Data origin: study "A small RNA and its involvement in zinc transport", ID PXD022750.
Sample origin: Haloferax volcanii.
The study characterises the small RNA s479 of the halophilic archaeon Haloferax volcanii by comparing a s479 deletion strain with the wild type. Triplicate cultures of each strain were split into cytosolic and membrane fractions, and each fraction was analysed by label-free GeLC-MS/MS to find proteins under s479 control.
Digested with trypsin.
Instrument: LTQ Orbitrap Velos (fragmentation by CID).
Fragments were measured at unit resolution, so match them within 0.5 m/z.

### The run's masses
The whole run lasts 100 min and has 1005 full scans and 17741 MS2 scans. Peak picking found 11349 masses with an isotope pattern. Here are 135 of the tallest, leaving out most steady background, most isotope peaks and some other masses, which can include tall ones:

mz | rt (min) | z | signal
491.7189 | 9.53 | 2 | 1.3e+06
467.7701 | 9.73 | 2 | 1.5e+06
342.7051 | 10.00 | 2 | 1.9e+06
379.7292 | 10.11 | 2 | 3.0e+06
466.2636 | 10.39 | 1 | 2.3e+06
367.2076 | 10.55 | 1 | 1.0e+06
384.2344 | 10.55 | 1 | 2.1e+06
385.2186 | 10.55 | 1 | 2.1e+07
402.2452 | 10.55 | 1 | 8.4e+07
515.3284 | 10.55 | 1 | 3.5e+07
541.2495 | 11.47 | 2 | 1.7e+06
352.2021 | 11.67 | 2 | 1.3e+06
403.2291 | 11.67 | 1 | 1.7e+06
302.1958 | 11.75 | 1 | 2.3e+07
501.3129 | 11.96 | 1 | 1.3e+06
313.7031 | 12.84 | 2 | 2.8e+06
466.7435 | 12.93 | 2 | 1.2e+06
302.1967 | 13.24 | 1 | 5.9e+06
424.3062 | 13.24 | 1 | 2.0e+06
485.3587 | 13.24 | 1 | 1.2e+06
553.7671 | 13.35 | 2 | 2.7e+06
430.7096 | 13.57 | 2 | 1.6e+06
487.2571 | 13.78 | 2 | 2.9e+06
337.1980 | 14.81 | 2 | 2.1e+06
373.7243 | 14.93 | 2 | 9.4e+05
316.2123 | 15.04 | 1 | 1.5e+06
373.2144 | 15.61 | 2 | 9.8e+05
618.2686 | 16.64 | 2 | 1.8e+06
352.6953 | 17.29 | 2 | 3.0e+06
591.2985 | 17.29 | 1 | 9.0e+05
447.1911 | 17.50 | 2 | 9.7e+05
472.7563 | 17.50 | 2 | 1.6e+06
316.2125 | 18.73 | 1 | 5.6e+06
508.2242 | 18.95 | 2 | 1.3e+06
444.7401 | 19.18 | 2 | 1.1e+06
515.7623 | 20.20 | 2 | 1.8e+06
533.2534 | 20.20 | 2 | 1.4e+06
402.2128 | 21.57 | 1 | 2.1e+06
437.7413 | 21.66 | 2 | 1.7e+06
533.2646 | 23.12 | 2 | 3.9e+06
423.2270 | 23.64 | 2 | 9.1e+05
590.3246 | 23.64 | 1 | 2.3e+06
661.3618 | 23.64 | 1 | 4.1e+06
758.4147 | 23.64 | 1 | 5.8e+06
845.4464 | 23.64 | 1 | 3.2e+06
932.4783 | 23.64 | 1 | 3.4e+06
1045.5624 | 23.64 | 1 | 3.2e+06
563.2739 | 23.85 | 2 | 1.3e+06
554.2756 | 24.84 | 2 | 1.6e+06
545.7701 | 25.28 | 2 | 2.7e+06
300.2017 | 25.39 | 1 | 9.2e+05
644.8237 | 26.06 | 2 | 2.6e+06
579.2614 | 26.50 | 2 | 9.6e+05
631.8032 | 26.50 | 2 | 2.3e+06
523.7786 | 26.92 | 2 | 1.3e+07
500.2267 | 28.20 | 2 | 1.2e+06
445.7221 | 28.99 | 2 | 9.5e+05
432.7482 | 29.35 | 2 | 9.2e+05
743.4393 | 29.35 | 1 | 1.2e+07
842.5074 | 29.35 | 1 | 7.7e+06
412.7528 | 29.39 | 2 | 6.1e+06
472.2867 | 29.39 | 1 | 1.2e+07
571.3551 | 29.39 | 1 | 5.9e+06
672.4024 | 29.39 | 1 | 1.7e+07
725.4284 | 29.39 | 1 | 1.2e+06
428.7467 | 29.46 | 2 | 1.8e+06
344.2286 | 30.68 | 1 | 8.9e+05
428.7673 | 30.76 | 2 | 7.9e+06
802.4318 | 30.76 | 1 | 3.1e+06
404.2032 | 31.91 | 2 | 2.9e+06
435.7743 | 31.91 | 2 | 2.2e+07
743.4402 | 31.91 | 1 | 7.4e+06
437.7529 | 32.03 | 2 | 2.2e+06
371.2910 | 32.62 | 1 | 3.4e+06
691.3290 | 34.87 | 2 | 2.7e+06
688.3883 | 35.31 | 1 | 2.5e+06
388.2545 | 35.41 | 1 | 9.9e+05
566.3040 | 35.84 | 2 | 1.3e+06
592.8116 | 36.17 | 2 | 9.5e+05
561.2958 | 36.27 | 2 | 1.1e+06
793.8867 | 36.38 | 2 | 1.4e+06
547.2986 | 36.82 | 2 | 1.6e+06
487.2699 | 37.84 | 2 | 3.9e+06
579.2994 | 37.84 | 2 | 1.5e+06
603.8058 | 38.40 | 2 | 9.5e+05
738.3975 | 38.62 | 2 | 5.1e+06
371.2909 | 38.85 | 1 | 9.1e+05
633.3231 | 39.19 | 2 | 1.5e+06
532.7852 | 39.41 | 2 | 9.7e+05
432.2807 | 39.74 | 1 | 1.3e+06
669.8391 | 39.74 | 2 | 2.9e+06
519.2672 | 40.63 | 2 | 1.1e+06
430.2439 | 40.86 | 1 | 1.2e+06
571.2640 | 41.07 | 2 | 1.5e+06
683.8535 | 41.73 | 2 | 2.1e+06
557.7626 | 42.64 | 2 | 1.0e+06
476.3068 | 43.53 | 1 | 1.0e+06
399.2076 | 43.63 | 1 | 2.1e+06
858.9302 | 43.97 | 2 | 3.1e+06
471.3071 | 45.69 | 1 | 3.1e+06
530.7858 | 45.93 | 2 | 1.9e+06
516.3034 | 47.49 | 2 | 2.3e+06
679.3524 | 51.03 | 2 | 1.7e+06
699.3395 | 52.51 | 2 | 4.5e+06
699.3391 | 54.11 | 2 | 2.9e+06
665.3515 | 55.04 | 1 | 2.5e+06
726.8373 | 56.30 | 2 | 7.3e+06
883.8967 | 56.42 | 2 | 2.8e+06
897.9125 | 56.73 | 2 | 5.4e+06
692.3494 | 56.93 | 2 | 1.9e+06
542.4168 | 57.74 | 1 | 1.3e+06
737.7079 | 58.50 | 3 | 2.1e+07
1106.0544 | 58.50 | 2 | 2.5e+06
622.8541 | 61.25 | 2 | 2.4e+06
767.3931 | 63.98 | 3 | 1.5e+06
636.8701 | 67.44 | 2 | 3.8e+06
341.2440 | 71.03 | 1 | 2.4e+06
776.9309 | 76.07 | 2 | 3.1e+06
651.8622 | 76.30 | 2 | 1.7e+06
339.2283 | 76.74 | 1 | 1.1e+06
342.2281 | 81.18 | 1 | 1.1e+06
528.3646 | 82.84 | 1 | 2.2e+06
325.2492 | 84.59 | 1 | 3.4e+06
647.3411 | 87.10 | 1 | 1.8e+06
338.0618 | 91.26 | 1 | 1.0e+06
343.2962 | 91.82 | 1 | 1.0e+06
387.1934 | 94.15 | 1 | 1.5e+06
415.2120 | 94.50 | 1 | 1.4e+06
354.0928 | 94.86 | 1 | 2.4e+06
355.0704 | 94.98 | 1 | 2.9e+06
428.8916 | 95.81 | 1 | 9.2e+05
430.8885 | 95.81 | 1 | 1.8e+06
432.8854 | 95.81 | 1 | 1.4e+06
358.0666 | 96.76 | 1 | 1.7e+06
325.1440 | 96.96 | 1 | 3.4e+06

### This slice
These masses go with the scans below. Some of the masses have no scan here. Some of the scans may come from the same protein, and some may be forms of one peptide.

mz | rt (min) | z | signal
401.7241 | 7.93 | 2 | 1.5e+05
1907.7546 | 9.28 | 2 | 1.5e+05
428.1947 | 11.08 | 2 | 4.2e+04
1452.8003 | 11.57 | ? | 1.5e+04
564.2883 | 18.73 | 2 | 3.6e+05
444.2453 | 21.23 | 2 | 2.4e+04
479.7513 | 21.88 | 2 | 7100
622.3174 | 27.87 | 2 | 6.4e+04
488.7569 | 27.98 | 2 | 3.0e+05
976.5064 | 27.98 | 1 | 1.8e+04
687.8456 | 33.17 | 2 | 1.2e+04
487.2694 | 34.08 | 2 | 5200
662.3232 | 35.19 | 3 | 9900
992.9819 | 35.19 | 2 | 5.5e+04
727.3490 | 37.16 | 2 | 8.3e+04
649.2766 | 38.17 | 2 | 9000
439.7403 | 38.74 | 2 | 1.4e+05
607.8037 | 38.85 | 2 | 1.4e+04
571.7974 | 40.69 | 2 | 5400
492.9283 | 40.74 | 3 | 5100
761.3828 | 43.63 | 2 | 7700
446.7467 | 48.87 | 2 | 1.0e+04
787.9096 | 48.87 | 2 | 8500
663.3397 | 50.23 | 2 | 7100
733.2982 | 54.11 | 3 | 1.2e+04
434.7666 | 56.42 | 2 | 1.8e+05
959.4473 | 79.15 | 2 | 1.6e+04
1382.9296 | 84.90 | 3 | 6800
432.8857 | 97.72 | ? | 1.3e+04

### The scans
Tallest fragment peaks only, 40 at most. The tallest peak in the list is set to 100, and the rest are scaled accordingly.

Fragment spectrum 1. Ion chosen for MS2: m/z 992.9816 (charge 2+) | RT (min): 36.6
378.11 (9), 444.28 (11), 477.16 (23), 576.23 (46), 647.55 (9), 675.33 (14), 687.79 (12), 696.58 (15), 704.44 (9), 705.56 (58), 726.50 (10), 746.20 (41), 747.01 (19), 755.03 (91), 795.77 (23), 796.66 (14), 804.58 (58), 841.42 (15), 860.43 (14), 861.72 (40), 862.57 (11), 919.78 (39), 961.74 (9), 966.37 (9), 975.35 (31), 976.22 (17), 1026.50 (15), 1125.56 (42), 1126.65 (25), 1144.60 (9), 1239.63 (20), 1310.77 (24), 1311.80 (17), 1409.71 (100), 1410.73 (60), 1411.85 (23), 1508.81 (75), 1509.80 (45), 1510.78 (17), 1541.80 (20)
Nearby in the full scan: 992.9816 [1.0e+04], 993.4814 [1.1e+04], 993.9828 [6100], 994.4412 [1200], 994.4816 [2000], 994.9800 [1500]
Candidate: VTSRPGQDGQVNAVVVDDE
Probability correct: 0.99
Peaks accounted for: 378.11: y3; 444.28: b4; 477.16: y4; 576.23: y5; 675.33: y6; 705.56: b14 2+; 726.50: b7; 755.03: b15 2+; 804.58: b16 2+; 841.42: b8; 860.43: y8; 919.78: b18 2+; 1026.50: b10; 1125.56: b11; 1126.65: b11 iso1; 1144.60: y11; 1239.63: b12; 1310.77: b13; 1311.80: b13 iso1; 1409.71: b14; 1410.73: b14 iso1; 1508.81: b15; 1509.80: b15 iso1; 1541.80: y15

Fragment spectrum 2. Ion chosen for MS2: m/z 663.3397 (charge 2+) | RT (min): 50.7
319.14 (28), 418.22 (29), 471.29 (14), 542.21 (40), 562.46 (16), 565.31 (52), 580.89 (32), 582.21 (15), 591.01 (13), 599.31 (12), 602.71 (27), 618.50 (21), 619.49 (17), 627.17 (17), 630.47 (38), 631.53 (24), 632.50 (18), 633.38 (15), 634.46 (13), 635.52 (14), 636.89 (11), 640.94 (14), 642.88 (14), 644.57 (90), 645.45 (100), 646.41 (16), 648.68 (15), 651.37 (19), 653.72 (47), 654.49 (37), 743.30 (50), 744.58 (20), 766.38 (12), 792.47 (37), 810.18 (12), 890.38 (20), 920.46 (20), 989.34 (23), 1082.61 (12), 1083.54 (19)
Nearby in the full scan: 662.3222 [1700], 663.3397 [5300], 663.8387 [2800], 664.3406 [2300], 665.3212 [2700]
Candidate: ELYQQVFVGDK
Probability correct: 0.99
Peaks accounted for: 319.14: y3; 418.22: y4; 542.21: y9 2+; 565.31: y5; 743.30: b6-H2O; 792.47: y7; 890.38: b7-H2O; 920.46: y8; 1083.54: y9

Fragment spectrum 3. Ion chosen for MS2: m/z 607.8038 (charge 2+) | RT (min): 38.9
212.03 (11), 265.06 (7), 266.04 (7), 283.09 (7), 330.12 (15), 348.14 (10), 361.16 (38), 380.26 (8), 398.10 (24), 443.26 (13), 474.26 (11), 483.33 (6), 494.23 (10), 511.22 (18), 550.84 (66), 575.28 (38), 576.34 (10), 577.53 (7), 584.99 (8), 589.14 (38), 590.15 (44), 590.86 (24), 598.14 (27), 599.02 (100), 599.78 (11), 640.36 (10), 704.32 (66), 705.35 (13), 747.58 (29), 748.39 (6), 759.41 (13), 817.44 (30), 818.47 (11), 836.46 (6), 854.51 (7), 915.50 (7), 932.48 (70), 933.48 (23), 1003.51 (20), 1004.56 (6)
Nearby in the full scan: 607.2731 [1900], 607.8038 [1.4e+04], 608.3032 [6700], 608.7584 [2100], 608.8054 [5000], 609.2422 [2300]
Candidate: NPADIETLGER
Probability correct: 0.99
Peaks accounted for: 212.03: b2; 265.06: b3-H2O; 266.04: b3-NH3; 283.09: b3; 361.16: y3; 380.26: b4-H2O; 398.10: b4; 474.26: y4; 483.33: a5; 494.23: b5-NH3; 511.22: b5; 550.84: y10 2+; 575.28: y5; 576.34: y5 iso1; 599.02: p-H2O 2+; 640.36: b6; 704.32: y6; 705.35: y6 iso1; 817.44: y7; 818.47: y7 iso1; 836.46: b8-H2O; 854.51: b8; 915.50: y8-NH3; 932.48: y8; 933.48: y8 iso1; 1003.51: y9; 1004.56: y9 iso1

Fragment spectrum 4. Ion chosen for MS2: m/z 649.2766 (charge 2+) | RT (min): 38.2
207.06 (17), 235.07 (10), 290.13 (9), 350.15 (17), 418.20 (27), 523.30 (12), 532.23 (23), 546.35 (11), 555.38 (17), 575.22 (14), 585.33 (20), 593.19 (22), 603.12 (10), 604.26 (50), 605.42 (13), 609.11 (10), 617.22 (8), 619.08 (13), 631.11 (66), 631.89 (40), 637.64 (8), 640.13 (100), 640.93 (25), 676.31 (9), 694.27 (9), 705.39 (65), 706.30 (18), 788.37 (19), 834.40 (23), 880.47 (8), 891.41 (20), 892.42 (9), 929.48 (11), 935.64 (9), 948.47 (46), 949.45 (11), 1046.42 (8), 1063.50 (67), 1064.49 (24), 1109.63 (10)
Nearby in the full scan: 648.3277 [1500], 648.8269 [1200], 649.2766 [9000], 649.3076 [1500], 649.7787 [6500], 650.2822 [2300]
Candidate: SFDGGETWQDR
Probability correct: 0.99
Peaks accounted for: 207.06: a2; 235.07: b2; 290.13: y2; 350.15: b3; 418.20: y3; 532.23: y9 2+; 575.22: b6-H2O; 593.19: b6; 604.26: y4; 605.42: y4 iso1; 640.13: p-H2O 2+; 676.31: b7-H2O; 694.27: b7; 705.39: y5; 706.30: y5 iso1; 834.40: y6; 880.47: b8; 891.41: y7; 892.42: y7 iso1; 948.47: y8; 949.45: y8 iso1; 1046.42: y9-NH3; 1063.50: y9; 1064.49: y9 iso1

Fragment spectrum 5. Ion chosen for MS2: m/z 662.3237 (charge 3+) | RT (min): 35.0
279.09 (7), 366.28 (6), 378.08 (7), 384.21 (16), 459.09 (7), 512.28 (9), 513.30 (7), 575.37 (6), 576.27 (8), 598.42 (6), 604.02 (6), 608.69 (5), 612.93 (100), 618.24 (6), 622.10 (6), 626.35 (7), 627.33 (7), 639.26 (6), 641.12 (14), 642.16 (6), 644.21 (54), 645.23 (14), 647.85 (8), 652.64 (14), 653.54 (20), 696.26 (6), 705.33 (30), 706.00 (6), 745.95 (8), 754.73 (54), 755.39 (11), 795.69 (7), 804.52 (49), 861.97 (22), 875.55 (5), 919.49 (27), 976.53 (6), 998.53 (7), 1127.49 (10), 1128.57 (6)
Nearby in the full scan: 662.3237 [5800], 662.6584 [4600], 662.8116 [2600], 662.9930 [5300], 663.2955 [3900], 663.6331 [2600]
Same neutral mass as scan 1, in a different charge state, but 2 min earlier. Recurring here: that scan's b14 2+, b15 2+, b16 2+, b18 2+, y3 and y5.
Candidate: VTSRPGQDGQVNAVVVDDE
Probability correct: 0.90
Peaks accounted for: 378.08: y3; 459.09: y4-H2O; 576.27: y5; 598.42: b6; 705.33: b14 2+; 745.95: b15-H2O 2+; 754.73: b15 2+; 804.52: b16 2+; 861.97: b17 2+; 919.49: b18 2+; 1127.49: y11-NH3; 1128.57: y11-NH3 iso1

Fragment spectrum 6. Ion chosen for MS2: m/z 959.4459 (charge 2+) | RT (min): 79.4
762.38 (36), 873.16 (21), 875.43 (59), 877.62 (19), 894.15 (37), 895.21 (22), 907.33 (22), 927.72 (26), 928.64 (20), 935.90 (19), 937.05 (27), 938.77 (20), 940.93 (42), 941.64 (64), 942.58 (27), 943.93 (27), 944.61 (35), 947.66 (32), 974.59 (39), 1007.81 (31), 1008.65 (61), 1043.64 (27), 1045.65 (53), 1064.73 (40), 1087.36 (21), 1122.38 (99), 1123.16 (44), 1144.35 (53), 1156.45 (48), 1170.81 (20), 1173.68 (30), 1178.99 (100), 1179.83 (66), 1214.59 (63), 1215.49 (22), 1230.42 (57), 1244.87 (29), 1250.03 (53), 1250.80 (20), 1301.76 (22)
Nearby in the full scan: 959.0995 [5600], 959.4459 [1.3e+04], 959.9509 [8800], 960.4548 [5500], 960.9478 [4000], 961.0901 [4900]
Candidate: DGGLSDEAQAVIDEIEEK
Probability correct: 0.90
Peaks accounted for: 762.38: y6; 875.43: y7; 944.61: b10; 974.59: y8; 1043.64: b11; 1045.65: y9; 1156.45: b12; 1173.68: y10; 1244.87: y11

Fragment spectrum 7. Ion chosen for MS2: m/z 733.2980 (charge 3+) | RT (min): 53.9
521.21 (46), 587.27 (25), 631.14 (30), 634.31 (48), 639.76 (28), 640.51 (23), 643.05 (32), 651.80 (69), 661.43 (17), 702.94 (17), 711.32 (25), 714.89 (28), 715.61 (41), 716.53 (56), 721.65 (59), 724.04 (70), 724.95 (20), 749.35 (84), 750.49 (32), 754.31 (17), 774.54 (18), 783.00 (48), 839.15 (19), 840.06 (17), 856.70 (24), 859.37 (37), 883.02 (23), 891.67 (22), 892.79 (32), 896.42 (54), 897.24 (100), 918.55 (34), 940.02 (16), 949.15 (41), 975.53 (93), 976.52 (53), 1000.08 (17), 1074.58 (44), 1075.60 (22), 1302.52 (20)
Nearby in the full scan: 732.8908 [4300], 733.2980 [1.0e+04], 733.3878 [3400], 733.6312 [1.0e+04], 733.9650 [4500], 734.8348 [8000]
Candidate: DGENAFHDGDDEFDLSDTAK
Probability correct: 0.99
Peaks accounted for: 521.21: y5; 587.27: b11 2+; 634.31: y6; 651.80: b12 2+; 749.35: y7; 750.49: y7 iso1; 754.31: b7-NH3; 783.00: y14 2+ or b14 2+; 839.15: b15 2+; 856.70: y15 2+; 883.02: b16 2+ or y16-H2O 2+; 891.67: y16 2+; 896.42: y8; 949.15: y17 2+; 1302.52: b12

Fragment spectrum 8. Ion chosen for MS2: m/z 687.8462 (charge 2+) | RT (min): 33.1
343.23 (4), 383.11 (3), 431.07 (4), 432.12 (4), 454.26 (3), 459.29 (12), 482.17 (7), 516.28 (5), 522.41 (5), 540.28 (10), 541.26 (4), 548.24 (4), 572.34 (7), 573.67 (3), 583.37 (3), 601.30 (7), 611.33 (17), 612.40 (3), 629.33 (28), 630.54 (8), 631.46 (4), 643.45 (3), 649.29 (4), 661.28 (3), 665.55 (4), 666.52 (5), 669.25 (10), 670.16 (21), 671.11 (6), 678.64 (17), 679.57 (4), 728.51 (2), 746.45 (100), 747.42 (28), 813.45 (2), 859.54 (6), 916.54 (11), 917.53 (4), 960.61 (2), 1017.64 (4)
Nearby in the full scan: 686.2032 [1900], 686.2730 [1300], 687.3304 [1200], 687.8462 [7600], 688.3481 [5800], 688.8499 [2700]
Candidate: LDETGLPTGSGATR
Probability correct: 0.99
Peaks accounted for: 459.29: b4; 516.28: b5; 548.24: y6; 601.30: a6; 611.33: b6-H2O; 612.40: b6-H2O iso1; 629.33: b6; 649.29: y7; 678.64: p-H2O 2+; 728.51: y8-H2O; 746.45: y8; 747.42: y8 iso1; 859.54: y9; 916.54: y10; 917.53: y10 iso1; 1017.64: y11

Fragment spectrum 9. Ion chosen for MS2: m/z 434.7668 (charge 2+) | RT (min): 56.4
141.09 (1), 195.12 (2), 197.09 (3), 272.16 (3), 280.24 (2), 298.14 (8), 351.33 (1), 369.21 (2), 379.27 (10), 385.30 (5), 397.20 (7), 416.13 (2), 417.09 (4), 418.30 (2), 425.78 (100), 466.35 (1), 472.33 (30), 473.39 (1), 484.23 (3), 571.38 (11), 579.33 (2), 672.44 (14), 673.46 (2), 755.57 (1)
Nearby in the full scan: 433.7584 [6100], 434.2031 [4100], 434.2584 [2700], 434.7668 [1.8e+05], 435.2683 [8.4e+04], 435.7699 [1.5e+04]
Candidate: IGDVVLPR
Probability correct: 0.99
Peaks accounted for: 272.16: y2; 369.21: y7-H2O 2+; 425.78: p-H2O 2+; 579.33: b6-H2O

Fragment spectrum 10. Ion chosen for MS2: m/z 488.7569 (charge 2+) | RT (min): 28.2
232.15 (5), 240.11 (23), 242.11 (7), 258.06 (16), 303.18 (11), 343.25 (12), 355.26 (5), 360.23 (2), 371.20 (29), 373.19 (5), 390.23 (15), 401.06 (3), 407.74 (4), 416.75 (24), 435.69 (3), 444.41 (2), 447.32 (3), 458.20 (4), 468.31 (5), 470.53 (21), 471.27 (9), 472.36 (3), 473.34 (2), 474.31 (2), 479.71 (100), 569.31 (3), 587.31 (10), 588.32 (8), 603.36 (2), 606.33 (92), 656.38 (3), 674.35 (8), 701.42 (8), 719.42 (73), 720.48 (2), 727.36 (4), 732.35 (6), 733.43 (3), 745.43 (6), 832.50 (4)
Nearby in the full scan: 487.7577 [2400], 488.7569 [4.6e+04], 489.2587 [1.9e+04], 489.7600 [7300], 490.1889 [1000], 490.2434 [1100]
Candidate: GSIIDTSAGR
Probability correct: 0.99
Peaks accounted for: 232.15: y2; 240.11: b3-H2O; 258.06: b3; 303.18: y3; 343.25: a4; 360.23: y7 2+; 371.20: b4; 373.19: y4-NH3; 390.23: y4; 416.75: y8 2+; 468.31: b5-H2O; 474.31: y5-NH3; 479.71: p-H2O 2+; 569.31: b6-H2O; 587.31: b6; 606.33: y6; 656.38: b7-H2O; 674.35: b7; 701.42: y7-H2O; 719.42: y7; 720.48: y7 iso1; 727.36: b8-H2O; 745.43: b8; 832.50: y8

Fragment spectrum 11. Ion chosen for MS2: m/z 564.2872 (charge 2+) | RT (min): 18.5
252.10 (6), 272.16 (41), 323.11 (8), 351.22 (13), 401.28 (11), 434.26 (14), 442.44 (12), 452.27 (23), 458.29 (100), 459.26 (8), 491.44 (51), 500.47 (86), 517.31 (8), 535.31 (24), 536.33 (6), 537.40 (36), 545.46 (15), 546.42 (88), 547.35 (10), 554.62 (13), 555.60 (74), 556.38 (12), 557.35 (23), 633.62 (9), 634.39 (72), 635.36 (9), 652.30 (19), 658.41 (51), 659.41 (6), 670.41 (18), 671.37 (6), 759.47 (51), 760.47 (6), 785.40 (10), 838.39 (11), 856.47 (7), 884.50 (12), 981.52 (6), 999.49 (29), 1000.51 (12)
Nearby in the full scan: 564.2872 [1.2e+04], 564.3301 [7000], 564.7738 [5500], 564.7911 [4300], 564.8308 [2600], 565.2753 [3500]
Candidate: EPAATTVGEPR
Probability correct: 0.99
Peaks accounted for: 272.16: y2; 351.22: b4-H2O; 401.28: y3; 442.44: y9-H2O 2+; 452.27: b5-H2O; 458.29: y4; 459.26: y4 iso1; 555.60: p-H2O 2+; 557.35: y5; 652.30: b7-H2O; 658.41: y6; 659.41: y6 iso1; 670.41: b7; 671.37: b7 iso1; 759.47: y7; 760.47: y7 iso1; 838.39: b9-H2O; 856.47: b9; 884.50: y9-NH3; 981.52: y10-NH3

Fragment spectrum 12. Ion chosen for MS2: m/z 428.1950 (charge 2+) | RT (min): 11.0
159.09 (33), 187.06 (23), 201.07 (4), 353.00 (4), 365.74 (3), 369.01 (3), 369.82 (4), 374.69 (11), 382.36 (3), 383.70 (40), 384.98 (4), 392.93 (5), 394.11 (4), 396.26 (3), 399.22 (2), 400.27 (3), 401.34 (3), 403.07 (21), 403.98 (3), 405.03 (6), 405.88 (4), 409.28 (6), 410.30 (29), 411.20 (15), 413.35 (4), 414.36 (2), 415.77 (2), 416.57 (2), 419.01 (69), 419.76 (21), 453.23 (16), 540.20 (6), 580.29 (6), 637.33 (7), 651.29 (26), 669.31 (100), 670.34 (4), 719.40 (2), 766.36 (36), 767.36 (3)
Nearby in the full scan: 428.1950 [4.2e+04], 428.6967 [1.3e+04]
Candidate: SVEHPSEA
Probability correct: 0.99
Peaks accounted for: 159.09: a2; 187.06: b2; 201.07: y2-H2O; 374.69: b7-H2O 2+; 383.70: b7 2+; 403.07: y4; 403.98: y4 iso1; 419.01: p-H2O 2+; 453.23: b4; 540.20: y5; 637.33: b6; 651.29: y6-H2O; 669.31: y6; 670.34: y6 iso1; 766.36: b7; 767.36: b7 iso1

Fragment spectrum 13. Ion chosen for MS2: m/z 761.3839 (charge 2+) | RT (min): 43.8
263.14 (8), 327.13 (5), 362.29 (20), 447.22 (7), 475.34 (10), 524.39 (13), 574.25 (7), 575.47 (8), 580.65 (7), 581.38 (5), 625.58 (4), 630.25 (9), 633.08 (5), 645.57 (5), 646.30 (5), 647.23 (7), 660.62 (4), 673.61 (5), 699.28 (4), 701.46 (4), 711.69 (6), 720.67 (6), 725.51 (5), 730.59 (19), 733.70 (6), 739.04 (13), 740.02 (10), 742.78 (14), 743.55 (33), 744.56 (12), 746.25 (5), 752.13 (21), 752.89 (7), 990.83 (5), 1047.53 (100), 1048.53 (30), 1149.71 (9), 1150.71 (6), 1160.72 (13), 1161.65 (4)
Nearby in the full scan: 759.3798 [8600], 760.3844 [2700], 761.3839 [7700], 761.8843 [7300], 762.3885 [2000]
Candidate: VYVIPEGM[Oxidation]GIDGAGK
Probability correct: 0.90
Peaks accounted for: 263.14: b2; 362.29: b3; 447.22: y5; 475.34: b4; 524.39: y11 2+; 630.25: y13 2+; 701.46: b6; 752.13: p-H2O 2+; 1047.53: y11; 1048.53: y11 iso1; 1160.72: y12; 1161.65: y12 iso1

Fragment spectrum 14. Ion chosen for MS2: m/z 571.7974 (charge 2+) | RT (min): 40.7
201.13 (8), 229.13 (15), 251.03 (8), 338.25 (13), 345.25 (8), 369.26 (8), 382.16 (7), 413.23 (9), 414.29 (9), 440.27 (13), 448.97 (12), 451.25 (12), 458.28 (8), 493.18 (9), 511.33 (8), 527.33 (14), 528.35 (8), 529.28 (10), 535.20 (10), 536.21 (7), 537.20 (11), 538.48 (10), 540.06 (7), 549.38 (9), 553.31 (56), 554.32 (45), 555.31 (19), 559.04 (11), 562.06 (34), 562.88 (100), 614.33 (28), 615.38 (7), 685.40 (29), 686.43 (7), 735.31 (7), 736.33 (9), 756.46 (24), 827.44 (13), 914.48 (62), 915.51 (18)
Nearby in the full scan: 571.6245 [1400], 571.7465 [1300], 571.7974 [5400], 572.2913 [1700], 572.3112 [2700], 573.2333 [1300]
Candidate: VESAAAYLYR
Probability correct: 0.99
Peaks accounted for: 201.13: a2; 229.13: b2; 338.25: y2; 369.26: b4-H2O; 440.27: b5-H2O; 451.25: y3; 458.28: b5; 511.33: b6-H2O; 529.28: b6; 562.88: p-H2O 2+; 614.33: y4; 615.38: y4 iso1; 685.40: y5; 686.43: y5 iso1; 756.46: y6; 827.44: y7; 914.48: y8; 915.51: y8 iso1

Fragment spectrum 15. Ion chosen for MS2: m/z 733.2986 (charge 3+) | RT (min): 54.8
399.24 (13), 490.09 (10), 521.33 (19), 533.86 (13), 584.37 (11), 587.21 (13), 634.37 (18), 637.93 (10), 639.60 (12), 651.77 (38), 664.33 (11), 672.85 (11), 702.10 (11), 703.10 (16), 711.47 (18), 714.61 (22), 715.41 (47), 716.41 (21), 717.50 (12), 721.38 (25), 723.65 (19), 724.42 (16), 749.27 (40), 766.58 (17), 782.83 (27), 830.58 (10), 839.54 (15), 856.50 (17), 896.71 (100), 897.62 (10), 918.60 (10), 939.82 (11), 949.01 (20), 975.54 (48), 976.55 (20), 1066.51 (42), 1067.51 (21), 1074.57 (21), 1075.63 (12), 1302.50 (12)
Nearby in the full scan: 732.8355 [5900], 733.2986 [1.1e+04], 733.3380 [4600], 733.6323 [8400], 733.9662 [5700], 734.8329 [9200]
The same precursor as scan 7. Shared peaks include that scan's b12, b12 2+, b15 2+, y5, y7, y8, y15 2+ and y17 2+.
Candidate: DGENAFHDGDDEFDLSDTAK
Probability correct: 0.90
Peaks accounted for: 399.24: b4-NH3; 521.33: y5; 587.21: b11 2+; 634.37: y6 or b6; 651.77: b12 2+; 714.61: y13 2+; 749.27: y7; 782.83: b14 2+ or y14 2+; 830.58: b15-H2O 2+; 839.54: b15 2+; 856.50: y15 2+; 896.71: y8; 897.62: y8 iso1; 949.01: y17 2+; 1302.50: b12

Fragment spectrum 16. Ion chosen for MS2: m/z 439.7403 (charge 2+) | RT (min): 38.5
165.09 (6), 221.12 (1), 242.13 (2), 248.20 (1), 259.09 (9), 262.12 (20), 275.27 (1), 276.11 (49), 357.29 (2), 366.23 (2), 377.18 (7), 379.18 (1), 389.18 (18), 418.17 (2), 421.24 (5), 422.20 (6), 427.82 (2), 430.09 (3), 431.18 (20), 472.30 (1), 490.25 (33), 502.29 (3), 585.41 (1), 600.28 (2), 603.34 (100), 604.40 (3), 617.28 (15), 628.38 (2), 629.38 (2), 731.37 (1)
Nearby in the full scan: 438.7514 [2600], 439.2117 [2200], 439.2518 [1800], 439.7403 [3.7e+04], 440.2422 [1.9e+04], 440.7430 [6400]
Candidate: FQIIDSR
Probability correct: 0.99
Peaks accounted for: 259.09: b2-NH3; 262.12: y2; 276.11: b2; 366.23: y6 2+; 377.18: y3; 389.18: b3; 490.25: y4; 502.29: b4; 600.28: b5-NH3; 603.34: y5; 604.40: y5 iso1; 617.28: b5

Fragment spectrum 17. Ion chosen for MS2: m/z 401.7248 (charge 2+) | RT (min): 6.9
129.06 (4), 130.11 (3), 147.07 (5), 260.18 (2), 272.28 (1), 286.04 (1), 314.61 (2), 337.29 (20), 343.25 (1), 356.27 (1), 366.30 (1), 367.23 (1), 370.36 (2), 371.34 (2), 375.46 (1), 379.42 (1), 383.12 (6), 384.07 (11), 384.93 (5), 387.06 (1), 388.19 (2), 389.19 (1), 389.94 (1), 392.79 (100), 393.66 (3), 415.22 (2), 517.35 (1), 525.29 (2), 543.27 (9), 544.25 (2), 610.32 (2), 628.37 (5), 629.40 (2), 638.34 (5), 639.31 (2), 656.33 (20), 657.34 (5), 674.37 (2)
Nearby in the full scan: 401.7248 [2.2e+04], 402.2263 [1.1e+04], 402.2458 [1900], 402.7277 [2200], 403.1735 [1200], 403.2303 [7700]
Candidate: EAARDLK
Probability correct: 0.80
Peaks accounted for: 129.06: y1-H2O; 147.07: y1; 337.29: y6 2+; 392.79: p-H2O 2+; 543.27: b5; 544.25: b5 iso1; 628.37: a6; 638.34: b6-H2O; 656.33: b6; 657.34: b6 iso1

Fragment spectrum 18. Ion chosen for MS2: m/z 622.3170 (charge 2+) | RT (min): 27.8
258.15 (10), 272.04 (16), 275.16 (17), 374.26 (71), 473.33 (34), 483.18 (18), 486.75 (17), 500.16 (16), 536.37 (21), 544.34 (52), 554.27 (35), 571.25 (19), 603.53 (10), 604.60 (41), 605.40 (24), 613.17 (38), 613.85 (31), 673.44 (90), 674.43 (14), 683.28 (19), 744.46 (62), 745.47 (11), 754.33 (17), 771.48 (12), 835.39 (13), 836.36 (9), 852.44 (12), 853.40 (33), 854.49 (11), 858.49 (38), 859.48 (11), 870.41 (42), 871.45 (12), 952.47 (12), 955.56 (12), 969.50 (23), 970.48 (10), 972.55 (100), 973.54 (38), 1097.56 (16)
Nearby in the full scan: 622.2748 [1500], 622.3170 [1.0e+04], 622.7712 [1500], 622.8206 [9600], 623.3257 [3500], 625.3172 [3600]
Candidate: DGVNNAEAVVQK
Probability correct: 0.99
Peaks accounted for: 258.15: y2-NH3; 272.04: b3; 275.16: y2; 374.26: y3; 473.33: y4; 483.18: b5-NH3; 486.75: y9 2+; 500.16: b5; 536.37: y10 2+; 544.34: y5; 554.27: b6-NH3; 571.25: b6; 613.17: p-H2O 2+; 673.44: y6; 674.43: y6 iso1; 683.28: b7-NH3; 744.46: y7; 745.47: y7 iso1; 754.33: b8-NH3; 771.48: b8; 852.44: b9-H2O; 853.40: b9-NH3; 854.49: b9-NH3 iso1; 858.49: y8; 859.48: y8 iso1; 870.41: b9; 871.45: b9 iso1; 952.47: b10-NH3; 955.56: y9-NH3; 969.50: b10; 970.48: b10 iso1; 972.55: y9; 973.54: y9 iso1; 1097.56: b11

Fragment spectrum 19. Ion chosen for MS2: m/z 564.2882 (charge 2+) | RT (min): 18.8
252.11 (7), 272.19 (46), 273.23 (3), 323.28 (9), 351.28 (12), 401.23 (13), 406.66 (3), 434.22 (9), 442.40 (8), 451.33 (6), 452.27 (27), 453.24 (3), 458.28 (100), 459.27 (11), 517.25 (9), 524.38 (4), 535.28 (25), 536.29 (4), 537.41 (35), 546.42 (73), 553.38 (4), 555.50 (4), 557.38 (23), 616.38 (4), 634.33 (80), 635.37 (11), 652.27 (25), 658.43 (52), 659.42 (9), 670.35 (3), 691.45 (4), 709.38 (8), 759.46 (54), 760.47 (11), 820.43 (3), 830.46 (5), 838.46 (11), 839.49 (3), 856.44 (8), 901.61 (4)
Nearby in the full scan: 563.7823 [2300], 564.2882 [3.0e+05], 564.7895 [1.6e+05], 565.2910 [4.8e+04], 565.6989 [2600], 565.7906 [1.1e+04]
Same precursor as scan 11 and at about the same time. Recurring here: scan 11's b7, b9, y2, y3, y4, y5, y6 and y7.
Candidate: EPAATTVGEPR
Probability correct: 0.99
Peaks accounted for: 272.19: y2; 351.28: b4-H2O; 401.23: y3; 451.33: y9 2+; 452.27: b5-H2O; 458.28: y4; 459.27: y4 iso1; 553.38: b6-H2O; 555.50: p-H2O 2+; 557.38: y5; 652.27: b7-H2O; 658.43: y6; 659.42: y6 iso1; 670.35: b7; 709.38: b8-H2O; 759.46: y7; 760.47: y7 iso1; 830.46: y8; 838.46: b9-H2O; 839.49: b9-H2O iso1; 856.44: b9; 901.61: y9

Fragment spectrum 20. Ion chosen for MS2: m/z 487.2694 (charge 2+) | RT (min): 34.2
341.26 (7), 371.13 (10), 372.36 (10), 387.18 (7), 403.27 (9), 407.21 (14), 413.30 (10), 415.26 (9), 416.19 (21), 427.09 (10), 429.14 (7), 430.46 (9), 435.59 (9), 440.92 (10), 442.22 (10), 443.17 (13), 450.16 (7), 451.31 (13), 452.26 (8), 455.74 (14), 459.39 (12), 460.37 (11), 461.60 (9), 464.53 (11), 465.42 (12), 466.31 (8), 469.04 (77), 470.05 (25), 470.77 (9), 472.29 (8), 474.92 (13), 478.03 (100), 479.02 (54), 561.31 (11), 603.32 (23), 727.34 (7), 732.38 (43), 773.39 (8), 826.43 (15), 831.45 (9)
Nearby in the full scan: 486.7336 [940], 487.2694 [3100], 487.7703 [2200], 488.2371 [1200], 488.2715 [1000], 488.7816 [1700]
Candidate: AAVETVLDR
Probability correct: 0.90
Peaks accounted for: 371.13: b4; 403.27: y3; 416.19: y7 2+; 472.29: b5; 478.03: p-H2O 2+; 603.32: y5; 732.38: y6; 831.45: y7

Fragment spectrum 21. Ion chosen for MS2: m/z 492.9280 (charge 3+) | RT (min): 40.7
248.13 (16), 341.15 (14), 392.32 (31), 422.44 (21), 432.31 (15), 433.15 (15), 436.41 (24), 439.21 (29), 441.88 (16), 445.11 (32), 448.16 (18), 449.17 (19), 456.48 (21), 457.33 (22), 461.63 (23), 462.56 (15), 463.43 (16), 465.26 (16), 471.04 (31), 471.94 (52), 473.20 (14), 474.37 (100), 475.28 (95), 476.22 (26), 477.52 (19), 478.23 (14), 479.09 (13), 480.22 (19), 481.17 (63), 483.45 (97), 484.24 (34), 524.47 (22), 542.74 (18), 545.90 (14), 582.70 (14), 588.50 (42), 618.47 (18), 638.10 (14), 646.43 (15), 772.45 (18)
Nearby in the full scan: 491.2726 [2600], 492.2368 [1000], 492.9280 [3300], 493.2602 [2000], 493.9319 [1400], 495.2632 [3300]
Candidate: unassigned

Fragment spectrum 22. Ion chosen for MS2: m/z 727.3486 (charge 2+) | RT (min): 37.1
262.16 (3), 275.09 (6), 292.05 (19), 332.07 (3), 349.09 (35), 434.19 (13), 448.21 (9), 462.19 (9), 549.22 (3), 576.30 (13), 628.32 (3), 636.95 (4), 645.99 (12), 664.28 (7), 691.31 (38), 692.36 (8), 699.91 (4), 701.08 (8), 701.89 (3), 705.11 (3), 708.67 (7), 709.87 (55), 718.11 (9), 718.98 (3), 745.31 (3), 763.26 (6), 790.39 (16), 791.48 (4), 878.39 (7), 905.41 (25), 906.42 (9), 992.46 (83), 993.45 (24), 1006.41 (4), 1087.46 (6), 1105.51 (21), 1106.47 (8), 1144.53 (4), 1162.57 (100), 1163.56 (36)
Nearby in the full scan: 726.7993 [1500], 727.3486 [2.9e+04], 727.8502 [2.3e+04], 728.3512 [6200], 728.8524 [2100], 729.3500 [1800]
Candidate: YQGLSDVDQVSSR
Probability correct: 0.99
Peaks accounted for: 262.16: y2; 275.09: b2-NH3; 292.05: b2; 332.07: b3-NH3; 349.09: b3 or y3; 434.19: a4; 448.21: y4; 462.19: b4; 549.22: b5; 576.30: y5; 636.95: y12-H2O 2+; 645.99: y12 2+; 664.28: b6; 691.31: y6; 692.36: y6 iso1; 718.11: p-H2O 2+; 745.31: b7-H2O; 763.26: b7; 790.39: y7; 791.48: y7 iso1; 878.39: b8; 905.41: y8; 906.42: y8 iso1; 992.46: y9; 993.45: y9 iso1; 1006.41: b9; 1105.51: y10 or b10; 1144.53: y11-H2O; 1162.57: y11; 1163.56: y11 iso1

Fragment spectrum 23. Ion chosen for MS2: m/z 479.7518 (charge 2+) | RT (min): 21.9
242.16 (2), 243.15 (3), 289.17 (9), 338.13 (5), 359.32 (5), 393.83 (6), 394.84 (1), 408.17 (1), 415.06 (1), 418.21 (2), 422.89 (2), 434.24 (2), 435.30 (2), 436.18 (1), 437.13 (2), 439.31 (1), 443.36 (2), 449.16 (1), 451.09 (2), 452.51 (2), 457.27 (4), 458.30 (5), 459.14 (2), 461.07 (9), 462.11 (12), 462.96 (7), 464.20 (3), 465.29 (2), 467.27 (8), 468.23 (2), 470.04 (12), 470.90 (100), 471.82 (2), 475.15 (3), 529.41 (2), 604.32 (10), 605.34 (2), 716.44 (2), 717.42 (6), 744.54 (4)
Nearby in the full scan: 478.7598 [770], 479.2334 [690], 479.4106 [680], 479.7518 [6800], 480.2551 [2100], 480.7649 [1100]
Candidate: QLLEGENR
Probability correct: 0.85
Peaks accounted for: 289.17: y2; 338.13: b3-NH3; 359.32: y6 2+; 418.21: y3; 457.27: y4-H2O; 458.30: y4-NH3; 459.14: y4-NH3 iso1; 467.27: b4-NH3; 468.23: b4-NH3 iso1; 470.90: p-H2O 2+; 475.15: y4; 604.32: y5; 605.34: y5 iso1; 717.42: y6

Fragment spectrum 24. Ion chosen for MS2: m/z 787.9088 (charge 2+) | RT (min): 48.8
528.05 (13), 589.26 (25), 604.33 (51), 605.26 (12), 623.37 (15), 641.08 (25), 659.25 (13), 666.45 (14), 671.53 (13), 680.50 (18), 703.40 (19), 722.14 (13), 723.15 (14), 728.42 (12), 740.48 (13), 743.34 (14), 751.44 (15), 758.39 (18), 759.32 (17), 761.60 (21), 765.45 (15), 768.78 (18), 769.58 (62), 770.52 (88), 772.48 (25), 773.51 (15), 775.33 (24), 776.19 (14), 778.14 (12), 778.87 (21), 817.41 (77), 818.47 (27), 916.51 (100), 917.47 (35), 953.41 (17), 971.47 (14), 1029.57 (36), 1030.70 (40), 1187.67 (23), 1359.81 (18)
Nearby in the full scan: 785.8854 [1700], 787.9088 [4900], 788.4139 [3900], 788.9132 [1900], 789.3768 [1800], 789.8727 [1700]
Candidate: SQGDGTIVNVSSVVGR
Probability correct: 0.90
Peaks accounted for: 604.33: y6; 605.26: y6 iso1; 659.25: b7; 671.53: y14-H2O 2+; 680.50: y14 2+; 703.40: y7; 758.39: b8; 778.87: p-H2O 2+; 817.41: y8; 818.47: y8 iso1; 916.51: y9; 917.47: y9 iso1; 953.41: b10-H2O; 971.47: b10; 1029.57: y10; 1187.67: y12; 1359.81: y14

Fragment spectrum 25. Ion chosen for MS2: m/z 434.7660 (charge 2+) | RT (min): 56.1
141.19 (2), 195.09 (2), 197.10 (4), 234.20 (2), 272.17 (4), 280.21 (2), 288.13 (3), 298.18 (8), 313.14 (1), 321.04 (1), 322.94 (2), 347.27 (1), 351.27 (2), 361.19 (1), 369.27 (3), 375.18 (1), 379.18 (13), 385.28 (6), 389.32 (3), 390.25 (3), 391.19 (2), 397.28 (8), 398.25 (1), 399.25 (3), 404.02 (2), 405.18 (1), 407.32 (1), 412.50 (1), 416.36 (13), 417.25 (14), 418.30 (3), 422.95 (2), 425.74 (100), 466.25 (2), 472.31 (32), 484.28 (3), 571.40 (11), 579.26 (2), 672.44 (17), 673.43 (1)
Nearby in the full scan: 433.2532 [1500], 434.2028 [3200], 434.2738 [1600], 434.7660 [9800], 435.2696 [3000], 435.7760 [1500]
Candidate: IGDVVLPR
Probability correct: 0.90
Peaks accounted for: 272.17: y2; 369.27: y7-H2O 2+; 425.74: p-H2O 2+; 579.26: b6-H2O

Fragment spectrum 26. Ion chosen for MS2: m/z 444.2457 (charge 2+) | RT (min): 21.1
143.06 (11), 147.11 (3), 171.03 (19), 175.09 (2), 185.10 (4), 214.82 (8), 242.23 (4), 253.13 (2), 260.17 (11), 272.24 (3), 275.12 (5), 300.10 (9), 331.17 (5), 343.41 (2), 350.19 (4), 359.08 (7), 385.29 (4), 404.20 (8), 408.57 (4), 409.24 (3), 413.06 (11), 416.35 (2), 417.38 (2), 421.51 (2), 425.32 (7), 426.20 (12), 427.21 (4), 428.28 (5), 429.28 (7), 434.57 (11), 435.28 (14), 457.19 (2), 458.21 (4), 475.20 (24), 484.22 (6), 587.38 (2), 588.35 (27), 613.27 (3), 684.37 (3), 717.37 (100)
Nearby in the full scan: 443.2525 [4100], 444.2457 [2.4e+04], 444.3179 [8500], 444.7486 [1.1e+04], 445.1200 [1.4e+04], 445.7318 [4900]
Candidate: AVELAEAGK
Probability correct: 0.99
Peaks accounted for: 143.06: a2; 147.11: y1; 171.03: b2; 272.24: a3; 275.12: y3; 300.10: b3; 404.20: y4; 413.06: b4; 435.28: p-H2O 2+; 457.19: y5-H2O; 458.21: y5-NH3; 475.20: y5; 484.22: b5; 588.35: y6; 613.27: b6; 684.37: b7; 717.37: y7

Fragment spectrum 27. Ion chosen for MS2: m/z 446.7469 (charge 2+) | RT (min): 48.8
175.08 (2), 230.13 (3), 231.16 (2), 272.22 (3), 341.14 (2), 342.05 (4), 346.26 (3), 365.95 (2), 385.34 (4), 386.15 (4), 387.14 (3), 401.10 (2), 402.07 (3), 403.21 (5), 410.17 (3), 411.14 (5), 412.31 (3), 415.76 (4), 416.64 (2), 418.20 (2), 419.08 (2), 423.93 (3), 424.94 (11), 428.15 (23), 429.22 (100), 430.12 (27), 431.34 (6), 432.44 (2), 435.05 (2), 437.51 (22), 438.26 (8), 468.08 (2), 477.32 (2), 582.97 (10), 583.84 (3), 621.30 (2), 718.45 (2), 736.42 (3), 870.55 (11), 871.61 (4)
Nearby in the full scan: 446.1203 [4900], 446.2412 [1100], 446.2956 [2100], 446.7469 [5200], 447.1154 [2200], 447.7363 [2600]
Candidate: SSPLFSVR
Probability correct: 0.60
Peaks accounted for: 272.22: b3; 385.34: b4; 403.21: y7 2+; 437.51: p-H2O 2+; 621.30: y5

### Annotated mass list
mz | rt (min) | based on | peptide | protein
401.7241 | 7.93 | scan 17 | EAARDLK (uncertain) | -
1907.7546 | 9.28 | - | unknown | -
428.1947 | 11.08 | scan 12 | SVEHPSEA | Uncharacterized protein (A0A6C0UY48)
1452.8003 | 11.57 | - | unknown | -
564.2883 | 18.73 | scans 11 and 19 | EPAATTVGEPR | rps8e
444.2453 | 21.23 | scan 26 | AVELAEAGK | ptfB
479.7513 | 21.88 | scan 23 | QLLEGENR | gap
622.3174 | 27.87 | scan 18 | DGVNNAEAVVQK | ptfB
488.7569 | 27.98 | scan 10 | GSIIDTSAGR | rps8e
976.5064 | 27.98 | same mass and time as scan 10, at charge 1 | GSIIDTSAGR | rps8e
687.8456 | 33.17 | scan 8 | LDETGLPTGSGATR | BNR repeat-containing protein (A0A8T5CPS0)
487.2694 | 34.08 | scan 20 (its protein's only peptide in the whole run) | AAVETVLDR | DUF106 domain-containing protein (A0A6C0UVI2) (rests on one peptide)
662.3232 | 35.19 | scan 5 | VTSRPGQDGQVNAVVVDDE | rps8e
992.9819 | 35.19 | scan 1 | VTSRPGQDGQVNAVVVDDE | rps8e
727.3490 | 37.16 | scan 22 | YQGLSDVDQVSSR | Uncharacterized protein (A0A6C0UY48)
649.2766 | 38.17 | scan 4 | SFDGGETWQDR | BNR repeat-containing protein (A0A8T5CPS0)
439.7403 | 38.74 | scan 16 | FQIIDSR | rps8e
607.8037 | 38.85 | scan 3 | NPADIETLGER | SDR family NAD(P)-dependent oxidoreductase (A0A6C0UP59)
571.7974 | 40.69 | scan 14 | VESAAAYLYR | BNR repeat-containing protein (A0A8T5CPS0)
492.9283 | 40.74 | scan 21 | unknown | -
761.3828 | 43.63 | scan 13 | VYVIPEGM[Oxidation]GIDGAGK | gap
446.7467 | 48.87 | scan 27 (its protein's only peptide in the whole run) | SSPLFSVR (uncertain) | Uncharacterized protein (A0A8T5CPI0), if the peptide is right (rests on one peptide)
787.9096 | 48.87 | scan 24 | SQGDGTIVNVSSVVGR | SDR family NAD(P)-dependent oxidoreductase (A0A6C0UP59)
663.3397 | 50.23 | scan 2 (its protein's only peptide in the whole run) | ELYQQVFVGDK | succinate dehydrogenase (A0A8T5CNG6) (rests on one peptide)
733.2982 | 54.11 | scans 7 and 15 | DGENAFHDGDDEFDLSDTAK | glnA
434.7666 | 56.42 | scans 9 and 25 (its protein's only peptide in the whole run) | IGDVVLPR | Serpin family protein (A0A558G9Y5) (rests on one peptide)
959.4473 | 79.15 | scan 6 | DGGLSDEAQAVIDEIEEK | glnA
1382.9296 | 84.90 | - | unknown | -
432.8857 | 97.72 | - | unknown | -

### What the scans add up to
- Scans 1, 5, 10, 11, 16 and 19: 4 peptides of Small ribosomal subunit protein eS8 (rps8e, A0A558GDU6). These scans cover residues 30-47, 95-104 and 107-125 of its 125 residues.
- Scans 3 and 24: 2 peptides of SDR family NAD(P)-dependent oxidoreductase (FQA18_14885, A0A6C0UP59). These scans cover residues 36-46 and 122-137 of its 281 residues.
- Scans 4, 8 and 14: 3 peptides of BNR repeat-containing protein (JK351_07565, A0A8T5CPS0). These scans cover residues 159-169, 247-256 and 274-287 of its 338 residues.
- Scans 6, 7 and 15: 2 peptides of Glutamine synthetase (glnA, P43386). These scans cover residues 9-26 and 264-283 of its 456 residues.
- Scans 12 and 22: 2 peptides of Uncharacterized protein (FQA18_14170, A0A6C0UY48). These scans cover residues 133-145 and 209-216 of its 216 residues.
- Scans 13 and 23: 2 peptides of Glyceraldehyde-3-phosphate dehydrogenase (gap, A0A8T5C9X9). These scans cover residues 239-261 of its 355 residues.
- Scans 18 and 26: 2 peptides of PTS system fructose-specific EIIB component (ptfB, D4GYE1). These scans cover residues 84-104 of its 158 residues.